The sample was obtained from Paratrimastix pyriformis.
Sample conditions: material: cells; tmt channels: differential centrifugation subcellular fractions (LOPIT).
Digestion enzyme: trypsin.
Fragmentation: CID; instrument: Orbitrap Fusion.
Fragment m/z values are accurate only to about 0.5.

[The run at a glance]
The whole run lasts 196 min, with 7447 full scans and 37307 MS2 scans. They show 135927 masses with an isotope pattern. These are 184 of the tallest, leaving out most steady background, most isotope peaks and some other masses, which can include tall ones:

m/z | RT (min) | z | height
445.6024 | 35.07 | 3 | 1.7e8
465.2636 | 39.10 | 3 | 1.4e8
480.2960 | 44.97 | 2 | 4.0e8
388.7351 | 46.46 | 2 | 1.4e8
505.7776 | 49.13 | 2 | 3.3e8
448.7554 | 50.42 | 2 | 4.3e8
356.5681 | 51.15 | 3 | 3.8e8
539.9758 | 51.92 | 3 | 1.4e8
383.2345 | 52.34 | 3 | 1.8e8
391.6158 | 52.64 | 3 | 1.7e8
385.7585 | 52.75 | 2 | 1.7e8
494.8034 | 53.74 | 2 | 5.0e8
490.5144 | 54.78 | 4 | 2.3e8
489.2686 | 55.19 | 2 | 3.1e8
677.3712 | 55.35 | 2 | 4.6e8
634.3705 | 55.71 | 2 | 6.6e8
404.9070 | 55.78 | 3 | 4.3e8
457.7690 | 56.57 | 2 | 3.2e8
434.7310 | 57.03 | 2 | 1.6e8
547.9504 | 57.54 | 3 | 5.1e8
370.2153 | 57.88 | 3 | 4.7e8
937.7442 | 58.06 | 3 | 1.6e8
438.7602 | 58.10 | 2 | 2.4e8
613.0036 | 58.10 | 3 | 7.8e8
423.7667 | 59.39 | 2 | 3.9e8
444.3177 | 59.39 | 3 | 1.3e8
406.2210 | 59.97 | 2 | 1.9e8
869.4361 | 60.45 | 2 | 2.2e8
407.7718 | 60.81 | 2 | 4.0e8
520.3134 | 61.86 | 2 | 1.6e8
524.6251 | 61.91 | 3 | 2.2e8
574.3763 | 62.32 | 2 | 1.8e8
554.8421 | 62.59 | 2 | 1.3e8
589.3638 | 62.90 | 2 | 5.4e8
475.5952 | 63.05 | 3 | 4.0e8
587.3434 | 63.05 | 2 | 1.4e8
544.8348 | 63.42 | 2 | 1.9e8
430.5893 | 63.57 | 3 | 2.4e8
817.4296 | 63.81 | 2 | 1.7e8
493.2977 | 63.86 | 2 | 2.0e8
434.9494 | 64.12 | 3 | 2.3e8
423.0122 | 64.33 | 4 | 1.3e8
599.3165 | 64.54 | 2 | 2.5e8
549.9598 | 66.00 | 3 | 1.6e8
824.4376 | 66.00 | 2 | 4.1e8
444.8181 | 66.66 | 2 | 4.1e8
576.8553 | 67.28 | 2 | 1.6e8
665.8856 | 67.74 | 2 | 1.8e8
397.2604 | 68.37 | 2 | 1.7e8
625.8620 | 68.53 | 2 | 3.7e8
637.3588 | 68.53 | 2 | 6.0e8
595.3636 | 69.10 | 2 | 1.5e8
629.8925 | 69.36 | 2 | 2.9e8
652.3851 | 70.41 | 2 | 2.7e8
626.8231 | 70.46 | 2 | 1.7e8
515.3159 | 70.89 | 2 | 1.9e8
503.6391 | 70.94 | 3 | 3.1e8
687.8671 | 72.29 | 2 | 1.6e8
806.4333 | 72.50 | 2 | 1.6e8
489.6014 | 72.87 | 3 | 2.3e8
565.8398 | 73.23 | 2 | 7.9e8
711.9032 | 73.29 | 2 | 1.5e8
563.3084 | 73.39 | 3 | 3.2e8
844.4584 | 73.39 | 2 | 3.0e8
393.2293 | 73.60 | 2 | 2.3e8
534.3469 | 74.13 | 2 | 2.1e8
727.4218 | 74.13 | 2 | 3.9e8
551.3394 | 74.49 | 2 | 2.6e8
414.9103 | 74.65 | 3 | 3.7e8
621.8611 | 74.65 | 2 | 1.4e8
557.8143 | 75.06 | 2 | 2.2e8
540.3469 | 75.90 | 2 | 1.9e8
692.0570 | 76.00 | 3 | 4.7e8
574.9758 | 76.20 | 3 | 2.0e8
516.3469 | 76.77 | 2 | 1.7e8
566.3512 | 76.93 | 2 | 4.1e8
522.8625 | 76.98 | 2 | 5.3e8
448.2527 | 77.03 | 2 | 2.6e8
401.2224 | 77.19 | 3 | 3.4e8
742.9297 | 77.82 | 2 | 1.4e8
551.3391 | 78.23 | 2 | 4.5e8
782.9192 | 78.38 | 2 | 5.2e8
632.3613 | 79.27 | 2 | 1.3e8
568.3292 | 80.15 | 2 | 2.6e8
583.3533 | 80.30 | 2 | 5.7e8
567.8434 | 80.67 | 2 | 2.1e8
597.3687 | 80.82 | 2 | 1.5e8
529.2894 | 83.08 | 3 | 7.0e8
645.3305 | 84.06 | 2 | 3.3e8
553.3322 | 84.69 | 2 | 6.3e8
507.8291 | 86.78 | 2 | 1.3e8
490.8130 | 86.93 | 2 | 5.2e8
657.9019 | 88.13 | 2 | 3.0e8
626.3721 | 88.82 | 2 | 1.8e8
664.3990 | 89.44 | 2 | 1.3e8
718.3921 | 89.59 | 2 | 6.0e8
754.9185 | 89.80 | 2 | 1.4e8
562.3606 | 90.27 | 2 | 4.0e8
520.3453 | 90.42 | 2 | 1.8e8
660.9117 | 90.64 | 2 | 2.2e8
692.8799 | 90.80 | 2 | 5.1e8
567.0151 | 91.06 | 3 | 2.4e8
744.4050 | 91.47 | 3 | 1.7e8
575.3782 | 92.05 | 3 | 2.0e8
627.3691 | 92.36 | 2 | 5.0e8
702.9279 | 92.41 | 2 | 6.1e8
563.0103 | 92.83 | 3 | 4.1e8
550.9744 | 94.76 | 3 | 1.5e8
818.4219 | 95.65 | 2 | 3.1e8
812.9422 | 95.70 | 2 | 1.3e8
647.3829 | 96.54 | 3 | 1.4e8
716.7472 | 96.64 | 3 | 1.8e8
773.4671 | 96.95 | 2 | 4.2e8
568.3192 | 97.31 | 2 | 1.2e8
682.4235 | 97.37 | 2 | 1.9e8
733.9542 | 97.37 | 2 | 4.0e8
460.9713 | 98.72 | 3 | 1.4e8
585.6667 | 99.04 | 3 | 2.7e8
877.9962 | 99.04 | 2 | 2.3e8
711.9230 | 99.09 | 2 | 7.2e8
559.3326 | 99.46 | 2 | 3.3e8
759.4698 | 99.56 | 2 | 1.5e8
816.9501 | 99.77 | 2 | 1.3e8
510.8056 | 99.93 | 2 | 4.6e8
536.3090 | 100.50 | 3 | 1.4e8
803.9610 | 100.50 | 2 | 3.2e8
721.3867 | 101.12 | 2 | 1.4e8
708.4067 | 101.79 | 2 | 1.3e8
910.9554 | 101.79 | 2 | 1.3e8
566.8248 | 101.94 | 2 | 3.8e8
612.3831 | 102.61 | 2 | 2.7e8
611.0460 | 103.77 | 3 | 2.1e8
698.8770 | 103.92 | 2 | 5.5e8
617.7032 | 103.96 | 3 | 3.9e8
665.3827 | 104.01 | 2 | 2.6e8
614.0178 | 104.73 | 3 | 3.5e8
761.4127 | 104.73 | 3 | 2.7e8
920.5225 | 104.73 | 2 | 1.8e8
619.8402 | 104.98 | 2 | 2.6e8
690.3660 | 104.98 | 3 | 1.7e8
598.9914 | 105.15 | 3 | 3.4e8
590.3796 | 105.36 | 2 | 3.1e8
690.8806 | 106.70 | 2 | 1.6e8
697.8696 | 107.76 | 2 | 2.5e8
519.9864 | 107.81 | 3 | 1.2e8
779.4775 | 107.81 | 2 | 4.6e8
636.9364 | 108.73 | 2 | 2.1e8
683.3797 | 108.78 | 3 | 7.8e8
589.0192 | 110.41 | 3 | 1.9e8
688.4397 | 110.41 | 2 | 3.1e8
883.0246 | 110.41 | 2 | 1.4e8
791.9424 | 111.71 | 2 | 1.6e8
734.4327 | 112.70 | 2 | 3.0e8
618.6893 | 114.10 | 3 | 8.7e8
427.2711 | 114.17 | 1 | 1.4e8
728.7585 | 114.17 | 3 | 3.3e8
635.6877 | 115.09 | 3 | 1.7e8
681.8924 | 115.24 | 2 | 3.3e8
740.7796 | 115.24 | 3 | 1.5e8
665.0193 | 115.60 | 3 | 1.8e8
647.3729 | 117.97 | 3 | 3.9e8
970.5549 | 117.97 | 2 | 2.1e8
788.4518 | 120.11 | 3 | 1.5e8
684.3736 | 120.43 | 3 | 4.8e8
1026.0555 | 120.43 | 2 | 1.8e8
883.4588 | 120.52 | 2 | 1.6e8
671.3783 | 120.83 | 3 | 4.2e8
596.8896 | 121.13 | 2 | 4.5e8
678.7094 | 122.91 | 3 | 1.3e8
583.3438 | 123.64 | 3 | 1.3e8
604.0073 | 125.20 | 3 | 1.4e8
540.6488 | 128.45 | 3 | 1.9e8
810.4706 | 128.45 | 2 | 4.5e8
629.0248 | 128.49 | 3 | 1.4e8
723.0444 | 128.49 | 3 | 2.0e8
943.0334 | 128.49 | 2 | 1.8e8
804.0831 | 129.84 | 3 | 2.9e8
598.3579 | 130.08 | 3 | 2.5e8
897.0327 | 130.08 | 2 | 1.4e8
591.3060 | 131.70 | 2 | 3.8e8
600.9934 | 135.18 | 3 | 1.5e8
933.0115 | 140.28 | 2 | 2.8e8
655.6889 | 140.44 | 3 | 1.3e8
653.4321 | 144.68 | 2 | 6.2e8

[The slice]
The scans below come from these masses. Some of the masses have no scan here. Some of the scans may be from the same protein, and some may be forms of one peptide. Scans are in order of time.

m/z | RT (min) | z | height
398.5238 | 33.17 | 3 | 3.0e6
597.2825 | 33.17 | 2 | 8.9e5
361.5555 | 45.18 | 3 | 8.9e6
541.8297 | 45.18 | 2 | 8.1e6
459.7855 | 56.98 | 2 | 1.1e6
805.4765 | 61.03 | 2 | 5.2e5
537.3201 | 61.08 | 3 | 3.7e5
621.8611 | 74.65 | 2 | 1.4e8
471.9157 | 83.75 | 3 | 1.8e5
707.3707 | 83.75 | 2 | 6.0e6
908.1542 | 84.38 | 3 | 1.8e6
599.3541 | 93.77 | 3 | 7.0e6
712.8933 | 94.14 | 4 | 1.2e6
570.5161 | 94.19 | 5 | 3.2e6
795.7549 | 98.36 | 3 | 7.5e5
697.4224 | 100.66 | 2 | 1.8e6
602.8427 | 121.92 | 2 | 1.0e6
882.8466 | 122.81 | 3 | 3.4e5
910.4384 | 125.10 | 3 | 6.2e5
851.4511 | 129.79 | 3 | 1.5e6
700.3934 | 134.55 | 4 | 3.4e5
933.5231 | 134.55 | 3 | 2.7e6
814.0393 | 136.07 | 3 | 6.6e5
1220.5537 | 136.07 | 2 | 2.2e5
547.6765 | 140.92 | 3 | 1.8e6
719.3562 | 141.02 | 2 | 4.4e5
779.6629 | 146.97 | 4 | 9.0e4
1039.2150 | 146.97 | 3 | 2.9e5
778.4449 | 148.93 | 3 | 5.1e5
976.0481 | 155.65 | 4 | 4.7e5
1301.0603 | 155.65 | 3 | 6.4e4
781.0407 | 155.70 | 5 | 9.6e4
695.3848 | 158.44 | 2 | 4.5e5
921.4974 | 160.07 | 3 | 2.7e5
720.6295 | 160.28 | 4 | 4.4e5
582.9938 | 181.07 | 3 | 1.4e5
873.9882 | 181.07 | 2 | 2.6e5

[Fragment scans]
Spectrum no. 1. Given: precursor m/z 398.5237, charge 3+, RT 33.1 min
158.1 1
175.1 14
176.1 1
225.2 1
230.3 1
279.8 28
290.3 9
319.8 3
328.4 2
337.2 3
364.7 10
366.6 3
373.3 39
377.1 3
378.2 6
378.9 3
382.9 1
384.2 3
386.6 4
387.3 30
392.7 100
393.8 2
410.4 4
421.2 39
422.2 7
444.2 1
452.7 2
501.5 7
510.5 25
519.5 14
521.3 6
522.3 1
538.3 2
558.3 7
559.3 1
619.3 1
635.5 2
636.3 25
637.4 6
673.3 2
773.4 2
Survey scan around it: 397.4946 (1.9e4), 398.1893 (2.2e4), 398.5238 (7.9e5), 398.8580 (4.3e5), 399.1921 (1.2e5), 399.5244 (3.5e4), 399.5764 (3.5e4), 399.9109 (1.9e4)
Top candidate: [TMT6plex]-YQDHMDR (almost certain)
Peak assignments: p-H2O+++ (392.7), y3 (421.2), b4++ (387.3), y4++ (279.8), b3 (636.3), b6++ (510.5), y1 (175.1), y2 (290.3), y3 M+1 (422.2), y4 (558.3), b2 (521.3), b4-H2O++ (378.2), b3 M+1 (637.4), y5++ (337.2), y5 (673.3), b5++ (452.7), b4 (773.4), b2 M+1 (522.3), y4 M+1 (559.3)

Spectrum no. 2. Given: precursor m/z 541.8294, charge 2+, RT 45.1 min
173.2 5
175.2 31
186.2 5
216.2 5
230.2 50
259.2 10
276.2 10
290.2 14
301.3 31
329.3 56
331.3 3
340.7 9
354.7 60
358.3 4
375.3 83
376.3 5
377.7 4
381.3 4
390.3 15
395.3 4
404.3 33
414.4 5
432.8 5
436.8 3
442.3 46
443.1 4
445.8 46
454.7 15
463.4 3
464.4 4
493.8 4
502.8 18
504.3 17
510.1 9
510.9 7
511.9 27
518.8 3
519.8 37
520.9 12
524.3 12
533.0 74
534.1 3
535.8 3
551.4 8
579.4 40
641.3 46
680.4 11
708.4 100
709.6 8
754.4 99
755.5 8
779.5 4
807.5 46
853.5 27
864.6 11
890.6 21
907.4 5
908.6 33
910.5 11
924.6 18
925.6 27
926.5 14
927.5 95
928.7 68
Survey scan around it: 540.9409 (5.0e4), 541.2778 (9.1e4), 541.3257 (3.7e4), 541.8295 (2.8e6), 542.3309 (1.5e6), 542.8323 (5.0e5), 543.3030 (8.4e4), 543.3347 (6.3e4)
Top candidate: [TMT6plex]-VLHEVTR (almost certain)
Peak assignments: b4 (708.4), y6 (754.4), y3 (375.3), p-H2O++ (533.0), b4++ (354.7), b1 (329.3), b2 (442.3), y5 (641.3), b5 (807.5), b3 (579.4), b6 (908.6), b5++ (404.3), y1 (175.2), a1 (301.3), b6-H2O (890.6), y4 (504.3), a4 (680.4), y2 (276.2), y2-NH3 (259.2), y6 M+1 (755.5), a3 (551.4), a2 (414.4), y3 M+1 (376.3), y3-NH3 (358.3), a5 (779.5), y6++ (377.7)

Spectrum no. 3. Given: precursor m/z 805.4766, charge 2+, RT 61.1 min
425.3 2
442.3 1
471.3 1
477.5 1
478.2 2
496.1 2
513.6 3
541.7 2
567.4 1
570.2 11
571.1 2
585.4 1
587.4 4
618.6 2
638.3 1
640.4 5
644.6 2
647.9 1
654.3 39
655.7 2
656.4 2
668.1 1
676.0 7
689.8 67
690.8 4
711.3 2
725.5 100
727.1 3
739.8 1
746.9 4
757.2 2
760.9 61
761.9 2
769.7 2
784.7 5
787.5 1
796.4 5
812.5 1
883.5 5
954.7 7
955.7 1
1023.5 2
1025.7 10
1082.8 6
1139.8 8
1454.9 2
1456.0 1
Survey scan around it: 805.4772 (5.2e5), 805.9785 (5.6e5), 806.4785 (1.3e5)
Top candidate: [TMT6plex]-K[TMT6plex]GPAAAAGGPAAAAA (almost certain)
Peak assignments: b13++ (725.5), b12++ (689.8), b14++ (760.9), b11++ (654.3), b9++ (570.2), b7 (1025.7), b9 (1139.8), b6 (954.7), b8 (1082.8), a4 (784.7), p-H2O++ (796.4), b5 (883.5), b1 (587.4), b7++ (513.6), b2 (644.6), b6 M+1 (955.7)

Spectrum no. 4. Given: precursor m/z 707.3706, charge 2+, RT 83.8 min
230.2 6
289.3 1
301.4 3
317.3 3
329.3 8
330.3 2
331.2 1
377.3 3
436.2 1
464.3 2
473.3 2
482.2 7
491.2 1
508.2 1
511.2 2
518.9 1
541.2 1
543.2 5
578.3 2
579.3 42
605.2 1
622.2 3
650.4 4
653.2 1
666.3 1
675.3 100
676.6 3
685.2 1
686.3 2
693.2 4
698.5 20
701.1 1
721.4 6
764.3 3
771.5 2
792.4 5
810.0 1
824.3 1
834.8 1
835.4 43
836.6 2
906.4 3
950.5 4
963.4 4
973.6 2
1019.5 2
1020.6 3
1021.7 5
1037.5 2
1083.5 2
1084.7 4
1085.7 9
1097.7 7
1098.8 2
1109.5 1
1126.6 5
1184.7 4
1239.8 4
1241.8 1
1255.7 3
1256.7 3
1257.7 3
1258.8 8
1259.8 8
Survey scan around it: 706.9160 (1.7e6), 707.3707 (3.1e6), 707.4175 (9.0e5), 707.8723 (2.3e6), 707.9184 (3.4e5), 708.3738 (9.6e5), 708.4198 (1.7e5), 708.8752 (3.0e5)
Top candidate: [TMT6plex]-SFDAAANGYIR (almost certain)
Peak assignments: y8 (835.4), b3 (579.3), p-H2O++ (698.5), y10 (1097.7), b5 (721.4), b9 (1126.6), b6 (792.4), b4 (650.4), y9 (950.5), b10 (1239.8), b8 (963.4), b1 (317.3), b7 (906.4), y10 M+1 (1098.8), y8 M+1 (836.6)

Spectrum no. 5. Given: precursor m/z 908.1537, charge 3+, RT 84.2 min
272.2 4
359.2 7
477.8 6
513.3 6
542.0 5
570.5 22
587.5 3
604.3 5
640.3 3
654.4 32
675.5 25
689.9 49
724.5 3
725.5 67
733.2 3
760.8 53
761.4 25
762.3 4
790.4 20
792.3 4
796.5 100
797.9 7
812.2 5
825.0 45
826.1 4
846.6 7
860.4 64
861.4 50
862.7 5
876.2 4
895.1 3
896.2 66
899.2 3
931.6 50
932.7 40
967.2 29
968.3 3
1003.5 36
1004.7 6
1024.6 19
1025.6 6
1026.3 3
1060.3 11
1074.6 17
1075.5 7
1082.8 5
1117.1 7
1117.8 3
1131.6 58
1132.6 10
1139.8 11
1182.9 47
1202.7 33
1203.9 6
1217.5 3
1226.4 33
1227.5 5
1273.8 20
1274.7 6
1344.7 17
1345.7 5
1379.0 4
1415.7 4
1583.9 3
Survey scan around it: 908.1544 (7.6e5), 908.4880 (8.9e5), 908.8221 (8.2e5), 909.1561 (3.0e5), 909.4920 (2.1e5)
Compared with scan 3, the neutral mass is about 1112.50 Da heavier. Recurring here: scan 3's b7++, b8, b9, b9++, b11++, b12++, b13++ and b14++.
Top candidate: [TMT6plex]-K[TMT6plex]GPAAAAGGPAAAAAGAAAADANMSPR (almost certain)
Peak assignments: b15++ (796.5), b13++ (725.5), b18++ (896.2), b17++ (860.4), y12 (1131.6), b14++ (760.8), b19++ (931.6), b12++ (689.9), b24++ (1182.9), b16++ (825.0), y10 (1003.5), b25++ (1226.4), y13 (1202.7), b11++ (654.4), b20++ (967.2), y6 (675.5), b9++ (570.5), y14 (1273.8), y7 (790.4), b21++ (1024.6), y11 (1074.6), y15 (1344.7), b9 (1139.8), b22++ (1060.3), y12 M+1 (1132.6), y3 (359.2), b23++ (1117.1), y11 M+1 (1075.5), b7++ (513.3), y13 M+1 (1203.9), b6++ (477.8), y10 M+1 (1004.7), b8++ (542.0), y15 M+1 (1345.7), y5 (604.3), b8 (1082.8), y2 (272.2), y16 (1415.7), y18++ (792.3), b12 (1379.0), y18 (1583.9), b1 (587.5), b3-NH3 (724.5)

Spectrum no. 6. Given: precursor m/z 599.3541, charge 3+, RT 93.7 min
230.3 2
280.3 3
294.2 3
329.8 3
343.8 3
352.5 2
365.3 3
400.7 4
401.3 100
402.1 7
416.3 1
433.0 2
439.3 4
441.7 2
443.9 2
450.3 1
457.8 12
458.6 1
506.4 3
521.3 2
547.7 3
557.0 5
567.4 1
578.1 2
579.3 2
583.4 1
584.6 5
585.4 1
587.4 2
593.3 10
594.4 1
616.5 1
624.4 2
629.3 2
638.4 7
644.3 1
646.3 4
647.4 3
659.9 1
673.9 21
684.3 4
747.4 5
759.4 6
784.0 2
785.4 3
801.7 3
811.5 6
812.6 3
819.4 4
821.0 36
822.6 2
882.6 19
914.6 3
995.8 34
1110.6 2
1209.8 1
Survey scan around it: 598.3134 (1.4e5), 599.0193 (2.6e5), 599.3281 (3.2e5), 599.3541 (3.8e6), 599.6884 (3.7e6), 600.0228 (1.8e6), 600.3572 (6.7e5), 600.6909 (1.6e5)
Top candidate: [TMT6plex]-K[TMT6plex]VDLPTYAFQR (almost certain)
Peak assignments: b3++ (401.3), y8 (995.8), b8++ (673.9), y7 (882.6), b4++ (457.8), p-H2O+++ (593.3), b7++ (638.4), b10++ (811.5), b6++ (557.0), b9++ (747.4), y5 (684.3), b3 (801.7), b4 (914.6), b5++ (506.4), b2++ (343.8), y6 (785.4), y10 (1209.8)

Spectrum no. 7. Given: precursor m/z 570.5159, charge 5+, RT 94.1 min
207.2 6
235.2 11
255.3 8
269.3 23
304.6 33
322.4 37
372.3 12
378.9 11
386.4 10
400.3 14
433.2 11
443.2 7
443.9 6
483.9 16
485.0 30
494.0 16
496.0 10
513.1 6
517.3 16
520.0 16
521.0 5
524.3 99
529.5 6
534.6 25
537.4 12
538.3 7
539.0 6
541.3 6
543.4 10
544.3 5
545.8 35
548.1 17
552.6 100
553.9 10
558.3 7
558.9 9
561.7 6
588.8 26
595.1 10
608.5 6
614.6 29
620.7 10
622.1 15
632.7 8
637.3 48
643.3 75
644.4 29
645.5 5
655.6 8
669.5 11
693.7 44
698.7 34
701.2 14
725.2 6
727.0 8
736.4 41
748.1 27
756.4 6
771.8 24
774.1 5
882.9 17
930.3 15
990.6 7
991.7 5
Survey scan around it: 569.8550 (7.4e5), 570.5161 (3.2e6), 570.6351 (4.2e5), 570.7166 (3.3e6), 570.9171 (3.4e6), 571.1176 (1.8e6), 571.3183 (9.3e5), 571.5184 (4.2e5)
Top candidate: [TMT6plex]-GLHAYNTVWETK[TMT6plex]PHLPIEER (almost certain)
Peak assignments: y5 (643.3), y15+++ (693.7), b15+++ (736.4), y5++ (322.4), b14+++ (698.7), b4++ or y2 (304.6), y5 M+1 (644.4), y16+++ (748.1), b5 or y17+++ (771.8), b3++ (269.3), y12++ (882.9), b7++ (494.0), y10+++ (483.9), y13+++ (622.1), b12++ (930.3), b2 (400.3), b10++ (701.2), a2 (372.3), b3 (537.4), y6++ (378.9), y3 (433.2), y8++ (496.0), b5++ (386.4), b8++ (543.4), b12+++ (620.7), y8 (990.6), b4 (608.5), y10++ (725.2), y6 (756.4), y8 M+1 (991.7)

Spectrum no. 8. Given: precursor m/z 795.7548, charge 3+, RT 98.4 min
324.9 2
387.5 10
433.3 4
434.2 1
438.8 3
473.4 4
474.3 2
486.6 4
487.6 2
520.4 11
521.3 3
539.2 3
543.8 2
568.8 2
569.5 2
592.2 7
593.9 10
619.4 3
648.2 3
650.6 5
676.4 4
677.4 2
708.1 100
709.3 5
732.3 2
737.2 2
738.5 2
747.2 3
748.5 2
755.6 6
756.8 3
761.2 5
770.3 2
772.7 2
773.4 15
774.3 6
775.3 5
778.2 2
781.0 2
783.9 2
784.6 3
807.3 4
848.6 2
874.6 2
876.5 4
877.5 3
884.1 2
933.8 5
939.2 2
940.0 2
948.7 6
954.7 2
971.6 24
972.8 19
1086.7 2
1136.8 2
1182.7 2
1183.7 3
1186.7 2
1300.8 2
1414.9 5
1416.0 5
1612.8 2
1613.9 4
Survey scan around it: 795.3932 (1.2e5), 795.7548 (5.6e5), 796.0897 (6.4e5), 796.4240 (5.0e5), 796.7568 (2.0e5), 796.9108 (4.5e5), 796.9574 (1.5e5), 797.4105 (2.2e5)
Top candidate: [TMT6plex]-RFDVEPYYDPTPGVSGK[TMT6plex] (almost certain)
Peak assignments: b9++ (708.1), y8 (971.6), y6 (773.4), y3 (520.4), y6++ (387.5), y6 M+1 (774.3), b8++ (650.6), y5 (676.4), y2 (433.3), b5 (876.5), y4 (619.4), y3 M+1 (521.3), b5 M+1 (877.5), b5++ (438.8), b3 (648.2), b3++ (324.9), b13++ (884.1), b11 (1612.8), y5 M+1 (677.4), y2 M+1 (434.2)

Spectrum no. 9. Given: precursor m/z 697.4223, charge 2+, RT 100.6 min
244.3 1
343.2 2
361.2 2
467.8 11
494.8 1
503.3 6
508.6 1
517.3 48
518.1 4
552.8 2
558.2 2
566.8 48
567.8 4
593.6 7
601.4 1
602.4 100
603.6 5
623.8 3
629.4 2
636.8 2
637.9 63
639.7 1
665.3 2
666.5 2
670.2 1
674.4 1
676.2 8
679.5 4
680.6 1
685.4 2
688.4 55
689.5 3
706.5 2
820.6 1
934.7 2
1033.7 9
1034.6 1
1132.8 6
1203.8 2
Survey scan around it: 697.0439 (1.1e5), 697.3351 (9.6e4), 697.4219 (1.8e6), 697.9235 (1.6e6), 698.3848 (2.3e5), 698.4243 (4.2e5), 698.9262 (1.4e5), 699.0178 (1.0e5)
Top candidate: [TMT6plex]-HLLLNNVVAAT (almost certain)
Peak assignments: b9++ (602.4), b10++ (637.9), y7 (688.4), b8++ (566.8), b7++ (517.3), b6++ (467.8), b7 (1033.7), b3 (593.6), b8 (1132.8), b4 (706.5), b9 (1203.8), b6 (934.7), b7 M+1 (1034.6), b5 (820.6)

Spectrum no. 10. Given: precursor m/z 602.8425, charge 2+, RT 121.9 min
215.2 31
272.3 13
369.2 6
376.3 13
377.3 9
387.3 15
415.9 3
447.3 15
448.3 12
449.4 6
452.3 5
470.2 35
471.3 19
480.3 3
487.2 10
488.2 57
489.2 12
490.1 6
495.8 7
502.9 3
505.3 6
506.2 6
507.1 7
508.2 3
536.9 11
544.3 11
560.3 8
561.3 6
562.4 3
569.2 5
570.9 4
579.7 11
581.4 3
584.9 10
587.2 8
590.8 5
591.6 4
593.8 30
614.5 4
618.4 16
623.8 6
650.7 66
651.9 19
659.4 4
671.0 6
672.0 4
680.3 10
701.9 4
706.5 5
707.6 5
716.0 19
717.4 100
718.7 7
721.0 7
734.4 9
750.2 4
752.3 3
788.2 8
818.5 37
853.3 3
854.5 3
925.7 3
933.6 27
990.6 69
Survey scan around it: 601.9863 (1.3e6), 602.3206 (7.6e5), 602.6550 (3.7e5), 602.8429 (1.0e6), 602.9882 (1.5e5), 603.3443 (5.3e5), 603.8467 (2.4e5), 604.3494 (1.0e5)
Top candidate: [TMT6plex]-AAVFVTDGPV (almost certain)
Peak assignments: b5 (717.4), b8 (990.6), y5 (488.2), b6 (818.5), y2 (215.2), p-H2O++ (593.8), b7 (933.6), b3 (471.3), b4 (618.4), y4 (387.3), y3 (272.3), y5 M+1 (489.2), y7 (734.4), y6 (587.2), y4-H2O (369.2)

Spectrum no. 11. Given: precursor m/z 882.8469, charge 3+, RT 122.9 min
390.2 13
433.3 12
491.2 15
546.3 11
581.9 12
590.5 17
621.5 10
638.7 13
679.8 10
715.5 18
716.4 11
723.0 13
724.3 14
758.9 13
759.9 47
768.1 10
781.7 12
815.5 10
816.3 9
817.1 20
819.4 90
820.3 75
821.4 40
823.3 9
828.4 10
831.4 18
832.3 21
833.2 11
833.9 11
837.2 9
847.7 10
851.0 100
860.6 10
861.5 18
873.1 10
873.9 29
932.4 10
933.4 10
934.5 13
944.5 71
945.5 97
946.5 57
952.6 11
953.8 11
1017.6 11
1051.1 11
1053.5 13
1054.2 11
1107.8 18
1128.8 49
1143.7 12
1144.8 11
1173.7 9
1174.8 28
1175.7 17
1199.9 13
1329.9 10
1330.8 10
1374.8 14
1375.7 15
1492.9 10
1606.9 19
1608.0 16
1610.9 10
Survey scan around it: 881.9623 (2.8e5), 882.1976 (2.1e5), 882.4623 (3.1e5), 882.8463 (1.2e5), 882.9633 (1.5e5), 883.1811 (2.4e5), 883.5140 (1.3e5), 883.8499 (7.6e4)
Top candidate: [TMT6plex]-AALNN[Deamidated]THPLLTAAPSEVGLLGK[TMT6plex] (about even); alternatively [TMT6plex]-AALN[Deamidated]NTHPLLTAAPSEVGLLGK[TMT6plex] (about even)
The fragments leave the site open.
Peak assignments (first sequence): y7 (944.5), y9 (1128.8), b13++ (759.9), b20++ (1107.8), b12-H2O++ or y19-H2O+++ (715.5), b12++ (724.3), y10 (1199.9), b7-H2O (934.5), b10++ (638.7), b9++ (581.9), y2 (433.3), b7 (952.6), y3 (546.3), b19++ (1051.1), y6 or b6 (815.5), b11-H2O++ (679.8), y21++ (1173.7)

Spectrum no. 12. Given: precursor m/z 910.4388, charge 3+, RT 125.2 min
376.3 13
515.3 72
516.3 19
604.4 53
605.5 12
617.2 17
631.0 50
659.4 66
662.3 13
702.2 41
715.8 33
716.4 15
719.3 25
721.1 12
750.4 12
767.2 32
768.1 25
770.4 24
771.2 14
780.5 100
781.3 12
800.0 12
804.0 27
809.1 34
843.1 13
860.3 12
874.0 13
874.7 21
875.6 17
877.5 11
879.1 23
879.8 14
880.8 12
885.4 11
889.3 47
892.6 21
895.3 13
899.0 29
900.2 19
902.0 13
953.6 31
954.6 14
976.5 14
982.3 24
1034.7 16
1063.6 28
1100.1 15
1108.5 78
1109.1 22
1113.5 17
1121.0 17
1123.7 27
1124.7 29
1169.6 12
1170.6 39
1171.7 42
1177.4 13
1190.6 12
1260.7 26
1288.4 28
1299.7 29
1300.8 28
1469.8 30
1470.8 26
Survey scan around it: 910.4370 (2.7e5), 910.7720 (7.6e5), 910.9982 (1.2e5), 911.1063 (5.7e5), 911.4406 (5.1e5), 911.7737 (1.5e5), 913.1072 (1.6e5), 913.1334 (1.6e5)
Top candidate: [TMT6plex]-GIDFGPC[Carbamidomethyl]FHGLEGC[Carbamidomethyl]WYNNK[TMT6plex] (almost certain)
Peak assignments: b12++ (780.5), y16++ (1108.5), b3 (515.3), b10++ (659.4), y3 (604.4), b9++ (631.0), b14++ (889.3), y7 (1170.6), b13++ (809.1), b11++ (715.8), y5 (953.6), y10 (1469.8), y8 (1299.7), b16++ (1063.6), y8 M+1 (1300.8), b8 (1123.7), y11++ (804.0), y10 M+1 (1470.8), b9 (1260.7), b5 (719.3), b15++ (982.3), b3 M+1 (516.3), y6 (1113.5), y15++ (1034.7), b7 (976.5), y5 M+1 (954.6), b18++ (1177.4), b4 (662.3), y1 (376.3), y3 M+1 (605.5), y4-NH3 (750.4), b13-H2O++ (800.0), y12++ (877.5)

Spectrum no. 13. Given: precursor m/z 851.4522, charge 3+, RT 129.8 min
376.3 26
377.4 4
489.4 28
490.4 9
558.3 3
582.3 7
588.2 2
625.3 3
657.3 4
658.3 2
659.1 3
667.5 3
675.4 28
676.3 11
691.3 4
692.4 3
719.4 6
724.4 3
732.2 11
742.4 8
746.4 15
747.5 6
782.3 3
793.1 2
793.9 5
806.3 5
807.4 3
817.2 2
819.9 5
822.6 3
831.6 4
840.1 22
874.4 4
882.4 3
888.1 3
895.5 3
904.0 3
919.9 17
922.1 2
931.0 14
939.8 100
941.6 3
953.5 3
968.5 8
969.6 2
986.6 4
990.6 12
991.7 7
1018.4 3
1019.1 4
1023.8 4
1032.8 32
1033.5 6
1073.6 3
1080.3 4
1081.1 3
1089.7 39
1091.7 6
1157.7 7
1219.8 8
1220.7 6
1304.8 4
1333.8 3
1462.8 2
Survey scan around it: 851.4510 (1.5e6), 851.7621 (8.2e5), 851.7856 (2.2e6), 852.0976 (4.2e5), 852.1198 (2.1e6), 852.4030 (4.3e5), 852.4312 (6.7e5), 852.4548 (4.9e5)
Top candidate: [TMT6plex]-QFSVDIATQNEDTQAWLK[TMT6plex] (almost certain)
Peak assignments: b15++ (939.8), b16++ (1032.8), y3 (675.4), y2 (489.4), y1 (376.3), b13++ (840.1), y4 (746.4), b7 (990.6), b11++ (732.2), y3 M+1 (676.3), y2 M+1 (490.4), b7 M+1 (991.7), y4 M+1 (747.5), b8 (1091.7), b4 (691.3), y1 M+1 (377.4), b14++ (904.0), b11 (1462.8)

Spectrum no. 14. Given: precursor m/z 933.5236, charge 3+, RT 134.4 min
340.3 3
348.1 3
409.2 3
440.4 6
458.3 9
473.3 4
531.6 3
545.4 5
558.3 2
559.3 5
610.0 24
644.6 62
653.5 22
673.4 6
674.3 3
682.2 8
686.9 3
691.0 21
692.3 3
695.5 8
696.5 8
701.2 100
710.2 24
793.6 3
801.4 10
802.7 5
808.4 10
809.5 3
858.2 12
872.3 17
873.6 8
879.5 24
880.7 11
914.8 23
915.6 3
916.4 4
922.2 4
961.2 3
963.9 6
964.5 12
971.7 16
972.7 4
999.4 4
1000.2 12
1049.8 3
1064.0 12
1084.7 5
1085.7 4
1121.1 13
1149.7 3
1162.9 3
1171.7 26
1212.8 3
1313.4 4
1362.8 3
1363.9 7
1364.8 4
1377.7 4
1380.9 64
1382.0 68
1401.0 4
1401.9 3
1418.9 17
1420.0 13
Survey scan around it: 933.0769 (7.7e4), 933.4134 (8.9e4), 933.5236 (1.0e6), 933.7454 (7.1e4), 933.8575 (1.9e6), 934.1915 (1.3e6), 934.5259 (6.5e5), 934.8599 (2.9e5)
Top candidate: [TMT6plex]-LNTHIAPIESIPAQIVAQNTPWR (almost certain)
Peak assignments: b11-H2O++ (701.2), y12 M+1 (1382.0), y12 (1380.9), b10-H2O++ (644.6), b6 (879.5), b11++ (710.2), b9++ (610.0), b15++ (914.8), b10++ (653.5), y12++ (691.0), b11 (1418.9), y7 (872.3), y8 (971.7), y20++ or b19++ (1121.1), b11 M+1 (1420.0), b18++ (1064.0), b14++ (858.2), b16++ (964.5), b6 M+1 (880.7), y6 (801.4), b5 (808.4), y3 (458.3), b4 (695.5), y5 (673.4), y9 (1084.7), b8++ (545.4), y4 (559.3), y8 M+1 (972.7), y9 M+1 (1085.7), b5 M+1 (809.5), y5 M+1 (674.3), y10 (1212.8), b3 (558.3)

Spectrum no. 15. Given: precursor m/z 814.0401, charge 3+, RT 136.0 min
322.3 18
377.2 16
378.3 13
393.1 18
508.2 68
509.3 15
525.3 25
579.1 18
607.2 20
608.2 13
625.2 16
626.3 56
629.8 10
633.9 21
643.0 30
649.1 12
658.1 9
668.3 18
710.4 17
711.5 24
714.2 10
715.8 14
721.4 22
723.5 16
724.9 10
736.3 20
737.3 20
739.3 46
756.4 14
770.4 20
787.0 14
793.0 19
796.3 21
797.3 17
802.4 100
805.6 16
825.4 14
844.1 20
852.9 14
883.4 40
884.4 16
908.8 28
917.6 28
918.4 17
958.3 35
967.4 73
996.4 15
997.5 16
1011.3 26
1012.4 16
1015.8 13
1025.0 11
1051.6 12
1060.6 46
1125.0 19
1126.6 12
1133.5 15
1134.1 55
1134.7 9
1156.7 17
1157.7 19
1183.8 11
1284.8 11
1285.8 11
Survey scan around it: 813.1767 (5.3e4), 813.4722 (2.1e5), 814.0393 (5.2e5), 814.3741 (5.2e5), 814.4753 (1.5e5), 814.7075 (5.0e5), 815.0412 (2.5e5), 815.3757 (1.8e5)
Top candidate: [TMT6plex]-FGLYDGEDGTC[Carbamidomethyl]LM[Oxidation]EVDAFR (almost certain)
Peak assignments: b15++ (967.4), y4 (508.2), y7 (883.4), b10++ (643.0), b14++ (917.6), b10-H2O++ (633.9), y5 (607.2), y6 (736.3), b12-H2O++ (770.4), y3 (393.1), y2 (322.3), b4 (710.4), b1 (377.2), y7 M+1 (884.4), y4 M+1 (509.3), y8 (996.4), b18++ (1133.5), y12++ (715.8), b5 (825.4), b13++ (852.9), b8 (1126.6)

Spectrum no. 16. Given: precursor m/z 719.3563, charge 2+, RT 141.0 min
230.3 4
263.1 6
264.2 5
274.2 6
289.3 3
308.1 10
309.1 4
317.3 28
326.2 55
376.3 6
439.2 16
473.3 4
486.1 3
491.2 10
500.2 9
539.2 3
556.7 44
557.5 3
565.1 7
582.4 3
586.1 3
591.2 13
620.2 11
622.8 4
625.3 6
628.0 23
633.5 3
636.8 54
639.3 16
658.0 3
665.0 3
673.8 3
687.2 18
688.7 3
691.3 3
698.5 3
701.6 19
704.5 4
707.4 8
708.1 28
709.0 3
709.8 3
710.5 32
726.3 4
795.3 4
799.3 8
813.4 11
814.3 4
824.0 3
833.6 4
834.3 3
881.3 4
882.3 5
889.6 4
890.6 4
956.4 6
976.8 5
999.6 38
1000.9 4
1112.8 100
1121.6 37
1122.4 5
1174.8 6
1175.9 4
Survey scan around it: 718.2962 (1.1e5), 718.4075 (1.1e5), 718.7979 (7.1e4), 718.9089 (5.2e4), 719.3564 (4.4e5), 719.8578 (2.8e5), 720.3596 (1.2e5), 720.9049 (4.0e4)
Top candidate: [TMT6plex]-SPPGASSWIC[Carbamidomethyl]F (almost certain)
Peak assignments: b9 (1112.8), y2 (326.2), b8 (999.6), y10 (1121.6), p-H2O++ (710.5), b1 (317.3), y3 (439.2), b5 (639.3), b7 (813.4), y2-H2O (308.1), y6 (799.3), y4 (625.3), b7 M+1 (814.3), b7-H2O (795.3), a1 (289.3)

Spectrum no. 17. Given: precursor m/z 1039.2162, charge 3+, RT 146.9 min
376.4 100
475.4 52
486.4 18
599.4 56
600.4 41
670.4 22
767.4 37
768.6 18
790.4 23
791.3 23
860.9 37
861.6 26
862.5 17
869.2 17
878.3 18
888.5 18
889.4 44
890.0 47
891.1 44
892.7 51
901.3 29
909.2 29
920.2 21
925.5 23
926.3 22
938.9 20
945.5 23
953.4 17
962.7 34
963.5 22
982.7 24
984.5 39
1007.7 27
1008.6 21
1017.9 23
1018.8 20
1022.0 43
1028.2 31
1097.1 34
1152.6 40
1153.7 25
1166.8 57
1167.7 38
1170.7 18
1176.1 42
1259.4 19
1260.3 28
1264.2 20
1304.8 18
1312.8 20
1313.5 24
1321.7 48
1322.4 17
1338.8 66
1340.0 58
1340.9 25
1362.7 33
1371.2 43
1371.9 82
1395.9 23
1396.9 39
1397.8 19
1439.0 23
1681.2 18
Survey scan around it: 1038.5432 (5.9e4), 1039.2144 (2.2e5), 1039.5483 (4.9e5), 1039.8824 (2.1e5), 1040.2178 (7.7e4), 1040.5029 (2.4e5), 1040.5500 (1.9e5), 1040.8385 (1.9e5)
Top candidate: [TMT6plex]-AQGLPATGINWGPWGDVGM[Oxidation]ATSEVVK[TMT6plex] (almost certain)
Peak assignments: y1 (376.4), b11 (1338.8), b11 M+1 (1340.0), y9 (1166.8), b4 (599.4), y2 (475.4), y15++ (889.4), b10 (1152.6), y9 M+1 (1167.7), y14++ (860.9), b6 (767.4), y7 (962.7), b10 M+1 (1153.7), y16++ (982.7), y5 (790.4), b8 (925.5), b12 (1395.9), y7-NH3 (945.5), y7 M+1 (963.5), y22++ (1259.4), b6 M+1 (768.6), b3 (486.4)

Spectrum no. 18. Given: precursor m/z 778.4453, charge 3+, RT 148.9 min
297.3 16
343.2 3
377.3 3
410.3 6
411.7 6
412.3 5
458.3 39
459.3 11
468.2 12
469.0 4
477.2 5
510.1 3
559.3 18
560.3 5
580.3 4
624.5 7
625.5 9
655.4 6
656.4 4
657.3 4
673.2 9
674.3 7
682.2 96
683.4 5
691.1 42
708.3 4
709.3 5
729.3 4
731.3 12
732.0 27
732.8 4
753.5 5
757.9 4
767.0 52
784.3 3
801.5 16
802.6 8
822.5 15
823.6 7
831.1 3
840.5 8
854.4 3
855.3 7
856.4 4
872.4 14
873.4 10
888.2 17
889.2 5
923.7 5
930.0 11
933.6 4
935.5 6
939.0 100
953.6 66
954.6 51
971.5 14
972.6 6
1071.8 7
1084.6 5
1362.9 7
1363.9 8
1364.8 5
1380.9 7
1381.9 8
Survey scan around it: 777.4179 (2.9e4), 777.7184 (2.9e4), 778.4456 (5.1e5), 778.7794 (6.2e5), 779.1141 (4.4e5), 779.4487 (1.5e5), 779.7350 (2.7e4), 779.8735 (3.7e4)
Against scan 14, this peptide measures about 465.23 Da lighter. Recurring here: scan 14's y3, y4, y6, y7, y8, y9 and y12++. Shifted by that mass, divided by the ion's charge: scan 14's b11 to 953.6 (b7 here), b14++ to 625.5 (b10++ here), b15++ to 682.2 (b11++ here), b18++ to 831.1 (b14++ here).
Top candidate: [TMT6plex]-IAPIESIPAQIVAQNTPWR (almost certain)
Peak assignments: b16++ (939.0), b11++ (682.2), b7 (953.6), b13++ (767.0), b7 M+1 (954.6), y12++ (691.1), y3 (458.3), y4 (559.3), b15++ (888.2), y6 (801.5), b6-H2O (822.5), y7 (872.4), y8 (971.5), b12++ (731.3), b16-H2O++ or b16-NH3++ (930.0), y3 M+1 (459.3), y7 M+1 (873.4), y5 or b11-H2O++ (673.2), b10++ (625.5), b6 (840.5), y6 M+1 (802.6), b6-H2O M+1 (823.6), b4 (624.5), b11 (1362.9), y5-H2O (655.4), y8 M+1 (972.6), b7-H2O (935.5), y9 (1084.6), b5 (753.5), y4 M+1 (560.3), b13-H2O++ (757.9), b14++ (831.1), y7-H2O (854.4)

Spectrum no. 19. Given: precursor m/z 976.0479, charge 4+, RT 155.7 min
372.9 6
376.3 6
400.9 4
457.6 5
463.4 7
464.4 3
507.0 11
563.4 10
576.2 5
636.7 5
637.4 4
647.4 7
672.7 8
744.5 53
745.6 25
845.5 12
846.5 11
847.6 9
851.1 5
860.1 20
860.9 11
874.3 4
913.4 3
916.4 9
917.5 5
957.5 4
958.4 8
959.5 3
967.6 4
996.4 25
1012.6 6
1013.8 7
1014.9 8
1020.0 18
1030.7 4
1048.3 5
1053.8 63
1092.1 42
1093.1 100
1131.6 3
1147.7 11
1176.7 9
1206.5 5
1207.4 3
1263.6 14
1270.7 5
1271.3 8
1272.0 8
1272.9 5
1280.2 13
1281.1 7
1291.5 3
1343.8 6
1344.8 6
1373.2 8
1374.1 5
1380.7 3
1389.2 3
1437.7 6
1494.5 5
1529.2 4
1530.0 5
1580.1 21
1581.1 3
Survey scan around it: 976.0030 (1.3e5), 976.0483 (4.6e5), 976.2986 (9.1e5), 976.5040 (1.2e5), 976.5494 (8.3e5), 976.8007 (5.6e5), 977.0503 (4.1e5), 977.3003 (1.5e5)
Top candidate: [TMT6plex]-AGQDQALVIFAPSSEVALRPMLGYQLATPALSK[TMT6plex] (almost certain)
Peak assignments: y5 (744.5), b19++ (1092.1), y5 M+1 (745.6), y14++ (860.1), y22++ (1280.2), y6 (845.5), b8++ (507.0), b9++ (563.4), y7 (916.4), y4 (647.4), y2 (463.4), y5++ (372.9), b11 (1343.8), b11 M+1 (1344.8), y1 (376.3), y7 M+1 (917.5), y3 (576.2), b17++ (957.5), b7 (913.4)

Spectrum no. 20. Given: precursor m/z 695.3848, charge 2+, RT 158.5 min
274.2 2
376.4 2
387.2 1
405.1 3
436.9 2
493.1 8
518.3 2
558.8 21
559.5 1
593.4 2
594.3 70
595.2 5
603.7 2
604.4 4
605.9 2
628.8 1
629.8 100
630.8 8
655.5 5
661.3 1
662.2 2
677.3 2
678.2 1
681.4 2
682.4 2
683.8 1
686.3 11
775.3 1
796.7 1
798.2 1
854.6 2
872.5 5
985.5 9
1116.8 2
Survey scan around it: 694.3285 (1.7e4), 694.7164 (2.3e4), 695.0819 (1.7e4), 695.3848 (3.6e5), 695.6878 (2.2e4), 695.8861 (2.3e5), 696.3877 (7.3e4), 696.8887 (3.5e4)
Top candidate: [TMT6plex]-NSVENVIMAAL (highly likely)
Peak assignments: p-H2O++ (686.3), b7 (985.5), b6 (872.5), y4 (405.1), b8 (1116.8)

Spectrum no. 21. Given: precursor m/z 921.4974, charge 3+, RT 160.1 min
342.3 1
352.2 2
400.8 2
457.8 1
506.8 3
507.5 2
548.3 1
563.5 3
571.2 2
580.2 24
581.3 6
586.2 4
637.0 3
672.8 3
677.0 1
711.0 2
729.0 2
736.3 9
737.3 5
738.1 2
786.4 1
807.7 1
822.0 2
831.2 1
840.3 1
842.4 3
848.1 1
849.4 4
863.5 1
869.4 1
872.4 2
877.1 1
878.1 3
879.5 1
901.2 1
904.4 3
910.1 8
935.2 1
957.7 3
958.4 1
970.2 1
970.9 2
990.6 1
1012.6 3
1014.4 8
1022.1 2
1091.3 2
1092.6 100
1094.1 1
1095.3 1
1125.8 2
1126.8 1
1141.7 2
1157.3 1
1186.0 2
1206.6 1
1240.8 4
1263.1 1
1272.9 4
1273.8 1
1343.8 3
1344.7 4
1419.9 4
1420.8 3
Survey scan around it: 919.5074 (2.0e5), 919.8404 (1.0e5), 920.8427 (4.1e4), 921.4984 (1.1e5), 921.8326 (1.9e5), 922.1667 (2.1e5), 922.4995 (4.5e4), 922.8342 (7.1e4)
Compared with scan 19, the neutral mass is about 1138.69 Da lighter. The peaks in common include that scan's b11, b17++ and b19++.
Top candidate: [TMT6plex]-AGQDQALVIFAPSSEVALRPMLGY (highly likely)
Peak assignments: b19++ (1092.6), y5 (580.2), y6 (736.3), b18++ (1014.4), y5 M+1 (581.3), y6 M+1 (737.3), y7 (849.4), y13 (1419.9), b10 (1272.9), b17++ (957.7), b8 (1012.6), b11 (1343.8), y13 M+1 (1420.8), b9 (1125.8), b15++ (872.4), b9 M+1 (1126.8), b10 M+1 (1273.8)

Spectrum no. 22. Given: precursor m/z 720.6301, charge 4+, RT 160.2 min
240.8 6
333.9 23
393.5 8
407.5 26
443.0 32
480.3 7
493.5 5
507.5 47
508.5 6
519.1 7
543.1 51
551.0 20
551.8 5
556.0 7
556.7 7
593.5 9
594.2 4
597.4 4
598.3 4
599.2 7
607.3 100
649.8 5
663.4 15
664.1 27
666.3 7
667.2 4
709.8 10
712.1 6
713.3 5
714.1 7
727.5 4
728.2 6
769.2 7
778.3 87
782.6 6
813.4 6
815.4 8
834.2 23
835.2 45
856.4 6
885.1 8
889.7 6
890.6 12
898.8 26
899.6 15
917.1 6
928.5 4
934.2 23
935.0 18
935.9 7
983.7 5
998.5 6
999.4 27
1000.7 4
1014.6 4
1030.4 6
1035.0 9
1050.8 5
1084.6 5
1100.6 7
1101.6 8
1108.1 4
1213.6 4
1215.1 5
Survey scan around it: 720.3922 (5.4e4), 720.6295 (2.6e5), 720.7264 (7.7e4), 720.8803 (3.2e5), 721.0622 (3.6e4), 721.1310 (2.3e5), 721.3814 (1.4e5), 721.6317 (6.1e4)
Top candidate: [TMT6plex]-LHADFAEAQIEVLIADVTDGHVMR (almost certain)
Peak assignments: y14++ (778.3), b8++ (543.1), b7++ (507.5), b6++ or y12+++ (443.0), y12++ (664.1), b5++ (407.5), y16++ (898.8), y17++ (934.2), b13++ (834.2), b4++ (333.9), y10++ or y15-H2O+++ (551.0), b10++ (663.4), b14++ (890.6), y7 (815.4), b2 (480.3), y5 (599.2), y10 (1100.6), y18++ (998.5), b2++ (240.8), b5 (813.4), b16++ (983.7), b8 (1084.6), y11 (1213.6)

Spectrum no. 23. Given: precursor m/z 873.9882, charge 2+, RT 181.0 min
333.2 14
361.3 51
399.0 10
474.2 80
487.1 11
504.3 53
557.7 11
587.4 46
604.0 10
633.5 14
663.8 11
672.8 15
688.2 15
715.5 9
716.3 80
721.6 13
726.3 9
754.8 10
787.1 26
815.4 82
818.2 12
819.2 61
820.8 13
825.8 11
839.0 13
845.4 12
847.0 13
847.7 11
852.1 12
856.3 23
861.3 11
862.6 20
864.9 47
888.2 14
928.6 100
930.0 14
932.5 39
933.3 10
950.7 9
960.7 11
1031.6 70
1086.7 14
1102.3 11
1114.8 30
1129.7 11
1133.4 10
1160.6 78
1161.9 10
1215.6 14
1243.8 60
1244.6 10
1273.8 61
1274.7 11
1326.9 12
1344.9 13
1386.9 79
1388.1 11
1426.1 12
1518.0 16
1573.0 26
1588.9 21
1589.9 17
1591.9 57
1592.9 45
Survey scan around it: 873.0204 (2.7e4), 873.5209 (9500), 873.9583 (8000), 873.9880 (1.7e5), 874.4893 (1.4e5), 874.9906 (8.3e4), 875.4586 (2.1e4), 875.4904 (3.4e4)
Top candidate: [TMT6plex]-MLLEVLWETVER (almost certain)
Peak assignments: b6 (928.6), b5 (815.4), b4 (716.3), b2 (474.2), y11 (1386.9), y9 (1160.6), y8 (1031.6), y6 (819.2), y10 (1273.8), b8 (1243.8), y4 (504.3), b1 (361.3), p-H2O++ (864.9), b3 (587.4), y7 (932.5), b7 (1114.8), b11 (1573.0), a1 (333.2), y5 (633.5), b9 (1344.9), y10 M+1 (1274.7), b8 M+1 (1244.6)

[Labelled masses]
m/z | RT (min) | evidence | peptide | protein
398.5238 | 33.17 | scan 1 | [TMT6plex]-YQDHMDR | Narbonolide/10-deoxymethynolide synthase PikA1 (A0ABQ8U9J5)
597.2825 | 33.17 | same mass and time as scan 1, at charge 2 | [TMT6plex]-YQDHMDR | Narbonolide/10-deoxymethynolide synthase PikA1 (A0ABQ8U9J5)
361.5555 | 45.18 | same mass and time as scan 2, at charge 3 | [TMT6plex]-VLHEVTR | Narbonolide/10-deoxymethynolide synthase PikA1 (A0ABQ8U9J5)
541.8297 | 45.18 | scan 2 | [TMT6plex]-VLHEVTR | Narbonolide/10-deoxymethynolide synthase PikA1 (A0ABQ8U9J5)
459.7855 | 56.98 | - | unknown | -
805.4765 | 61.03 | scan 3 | [TMT6plex]-K[TMT6plex]GPAAAAGGPAAAAA | Narbonolide/10-deoxymethynolide synthase PikA1 (A0ABQ8U9J5)
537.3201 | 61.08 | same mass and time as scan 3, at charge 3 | [TMT6plex]-K[TMT6plex]GPAAAAGGPAAAAA | Narbonolide/10-deoxymethynolide synthase PikA1 (A0ABQ8U9J5)
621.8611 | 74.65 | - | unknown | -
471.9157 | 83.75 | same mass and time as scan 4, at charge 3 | [TMT6plex]-SFDAAANGYIR | Narbonolide/10-deoxymethynolide synthase PikA1 (A0ABQ8U9J5)
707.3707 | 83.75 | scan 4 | [TMT6plex]-SFDAAANGYIR | Narbonolide/10-deoxymethynolide synthase PikA1 (A0ABQ8U9J5)
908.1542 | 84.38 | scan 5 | [TMT6plex]-K[TMT6plex]GPAAAAGGPAAAAAGAAAADANMSPR | Narbonolide/10-deoxymethynolide synthase PikA1 (A0ABQ8U9J5)
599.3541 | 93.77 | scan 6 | [TMT6plex]-K[TMT6plex]VDLPTYAFQR | Narbonolide/10-deoxymethynolide synthase PikA1 (A0ABQ8U9J5)
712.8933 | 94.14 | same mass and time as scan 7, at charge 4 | [TMT6plex]-GLHAYNTVWETK[TMT6plex]PHLPIEER | Narbonolide/10-deoxymethynolide synthase PikA1 (A0ABQ8U9J5)
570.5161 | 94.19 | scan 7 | [TMT6plex]-GLHAYNTVWETK[TMT6plex]PHLPIEER | Narbonolide/10-deoxymethynolide synthase PikA1 (A0ABQ8U9J5)
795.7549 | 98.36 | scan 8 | [TMT6plex]-RFDVEPYYDPTPGVSGK[TMT6plex] | Narbonolide/10-deoxymethynolide synthase PikA1 (A0ABQ8U9J5)
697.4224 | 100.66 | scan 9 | [TMT6plex]-HLLLNNVVAAT | Narbonolide/10-deoxymethynolide synthase PikA1 (A0ABQ8U9J5)
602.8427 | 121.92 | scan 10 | [TMT6plex]-AAVFVTDGPV | Narbonolide/10-deoxymethynolide synthase PikA1 (A0ABQ8U9J5)
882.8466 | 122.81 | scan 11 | [TMT6plex]-AALNN[Deamidated]THPLLTAAPSEVGLLGK[TMT6plex] (site uncertain) | Narbonolide/10-deoxymethynolide synthase PikA1 (A0ABQ8U9J5)
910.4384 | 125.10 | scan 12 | [TMT6plex]-GIDFGPC[Carbamidomethyl]FHGLEGC[Carbamidomethyl]WYNNK[TMT6plex] | Narbonolide/10-deoxymethynolide synthase PikA1 (A0ABQ8U9J5)
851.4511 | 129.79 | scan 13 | [TMT6plex]-QFSVDIATQNEDTQAWLK[TMT6plex] | Narbonolide/10-deoxymethynolide synthase PikA1 (A0ABQ8U9J5)
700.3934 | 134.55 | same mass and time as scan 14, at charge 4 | [TMT6plex]-LNTHIAPIESIPAQIVAQNTPWR | Narbonolide/10-deoxymethynolide synthase PikA1 (A0ABQ8U9J5)
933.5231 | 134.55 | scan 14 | [TMT6plex]-LNTHIAPIESIPAQIVAQNTPWR | Narbonolide/10-deoxymethynolide synthase PikA1 (A0ABQ8U9J5)
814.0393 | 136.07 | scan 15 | [TMT6plex]-FGLYDGEDGTC[Carbamidomethyl]LM[Oxidation]EVDAFR | Narbonolide/10-deoxymethynolide synthase PikA1 (A0ABQ8U9J5)
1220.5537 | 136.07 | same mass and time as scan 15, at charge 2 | [TMT6plex]-FGLYDGEDGTC[Carbamidomethyl]LM[Oxidation]EVDAFR | Narbonolide/10-deoxymethynolide synthase PikA1 (A0ABQ8U9J5)
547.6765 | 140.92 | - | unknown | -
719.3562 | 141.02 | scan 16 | [TMT6plex]-SPPGASSWIC[Carbamidomethyl]F | Narbonolide/10-deoxymethynolide synthase PikA1 (A0ABQ8U9J5)
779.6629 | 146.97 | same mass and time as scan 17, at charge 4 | [TMT6plex]-AQGLPATGINWGPWGDVGM[Oxidation]ATSEVVK[TMT6plex] | Narbonolide/10-deoxymethynolide synthase PikA1 (A0ABQ8U9J5)
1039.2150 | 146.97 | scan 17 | [TMT6plex]-AQGLPATGINWGPWGDVGM[Oxidation]ATSEVVK[TMT6plex] | Narbonolide/10-deoxymethynolide synthase PikA1 (A0ABQ8U9J5)
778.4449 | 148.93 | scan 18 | [TMT6plex]-IAPIESIPAQIVAQNTPWR | Narbonolide/10-deoxymethynolide synthase PikA1 (A0ABQ8U9J5)
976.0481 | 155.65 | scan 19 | [TMT6plex]-AGQDQALVIFAPSSEVALRPMLGYQLATPALSK[TMT6plex] | Narbonolide/10-deoxymethynolide synthase PikA1 (A0ABQ8U9J5)
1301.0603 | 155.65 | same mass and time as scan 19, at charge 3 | [TMT6plex]-AGQDQALVIFAPSSEVALRPMLGYQLATPALSK[TMT6plex] | Narbonolide/10-deoxymethynolide synthase PikA1 (A0ABQ8U9J5)
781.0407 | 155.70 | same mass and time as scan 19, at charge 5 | [TMT6plex]-AGQDQALVIFAPSSEVALRPMLGYQLATPALSK[TMT6plex] | Narbonolide/10-deoxymethynolide synthase PikA1 (A0ABQ8U9J5)
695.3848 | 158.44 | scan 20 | [TMT6plex]-NSVENVIMAAL | Narbonolide/10-deoxymethynolide synthase PikA1 (A0ABQ8U9J5)
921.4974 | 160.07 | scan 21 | [TMT6plex]-AGQDQALVIFAPSSEVALRPMLGY | Narbonolide/10-deoxymethynolide synthase PikA1 (A0ABQ8U9J5)
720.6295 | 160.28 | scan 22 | [TMT6plex]-LHADFAEAQIEVLIADVTDGHVMR | Narbonolide/10-deoxymethynolide synthase PikA1 (A0ABQ8U9J5)
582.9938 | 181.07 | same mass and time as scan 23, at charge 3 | [TMT6plex]-MLLEVLWETVER | Narbonolide/10-deoxymethynolide synthase PikA1 (A0ABQ8U9J5)
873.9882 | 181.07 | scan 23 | [TMT6plex]-MLLEVLWETVER | Narbonolide/10-deoxymethynolide synthase PikA1 (A0ABQ8U9J5)

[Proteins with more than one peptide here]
- Scans 1, 2, 3, 4, 5, 6, 7, 8, 9, 10, 11, 12, 13, 14, 15, 16, 17, 18, 19, 20, 21, 22 and 23: 23 peptides of Narbonolide/10-deoxymethynolide synthase PikA1 (PAPYR_8948, A0ABQ8U9J5). These scans cover residues 12853-12871, 12946-12955, 13171-13181, 13191-13214, 13266-13272, 13457-13467, 13688-13704, 13740-13751, 13874-13884, 14026-14048, 14116-14122, 14546-14556, 14563-14584, 14675-14692, 14740-14758, 14822-14832, 14891-14943, 15330-15355 and 15466-15492 of its 17079 residues.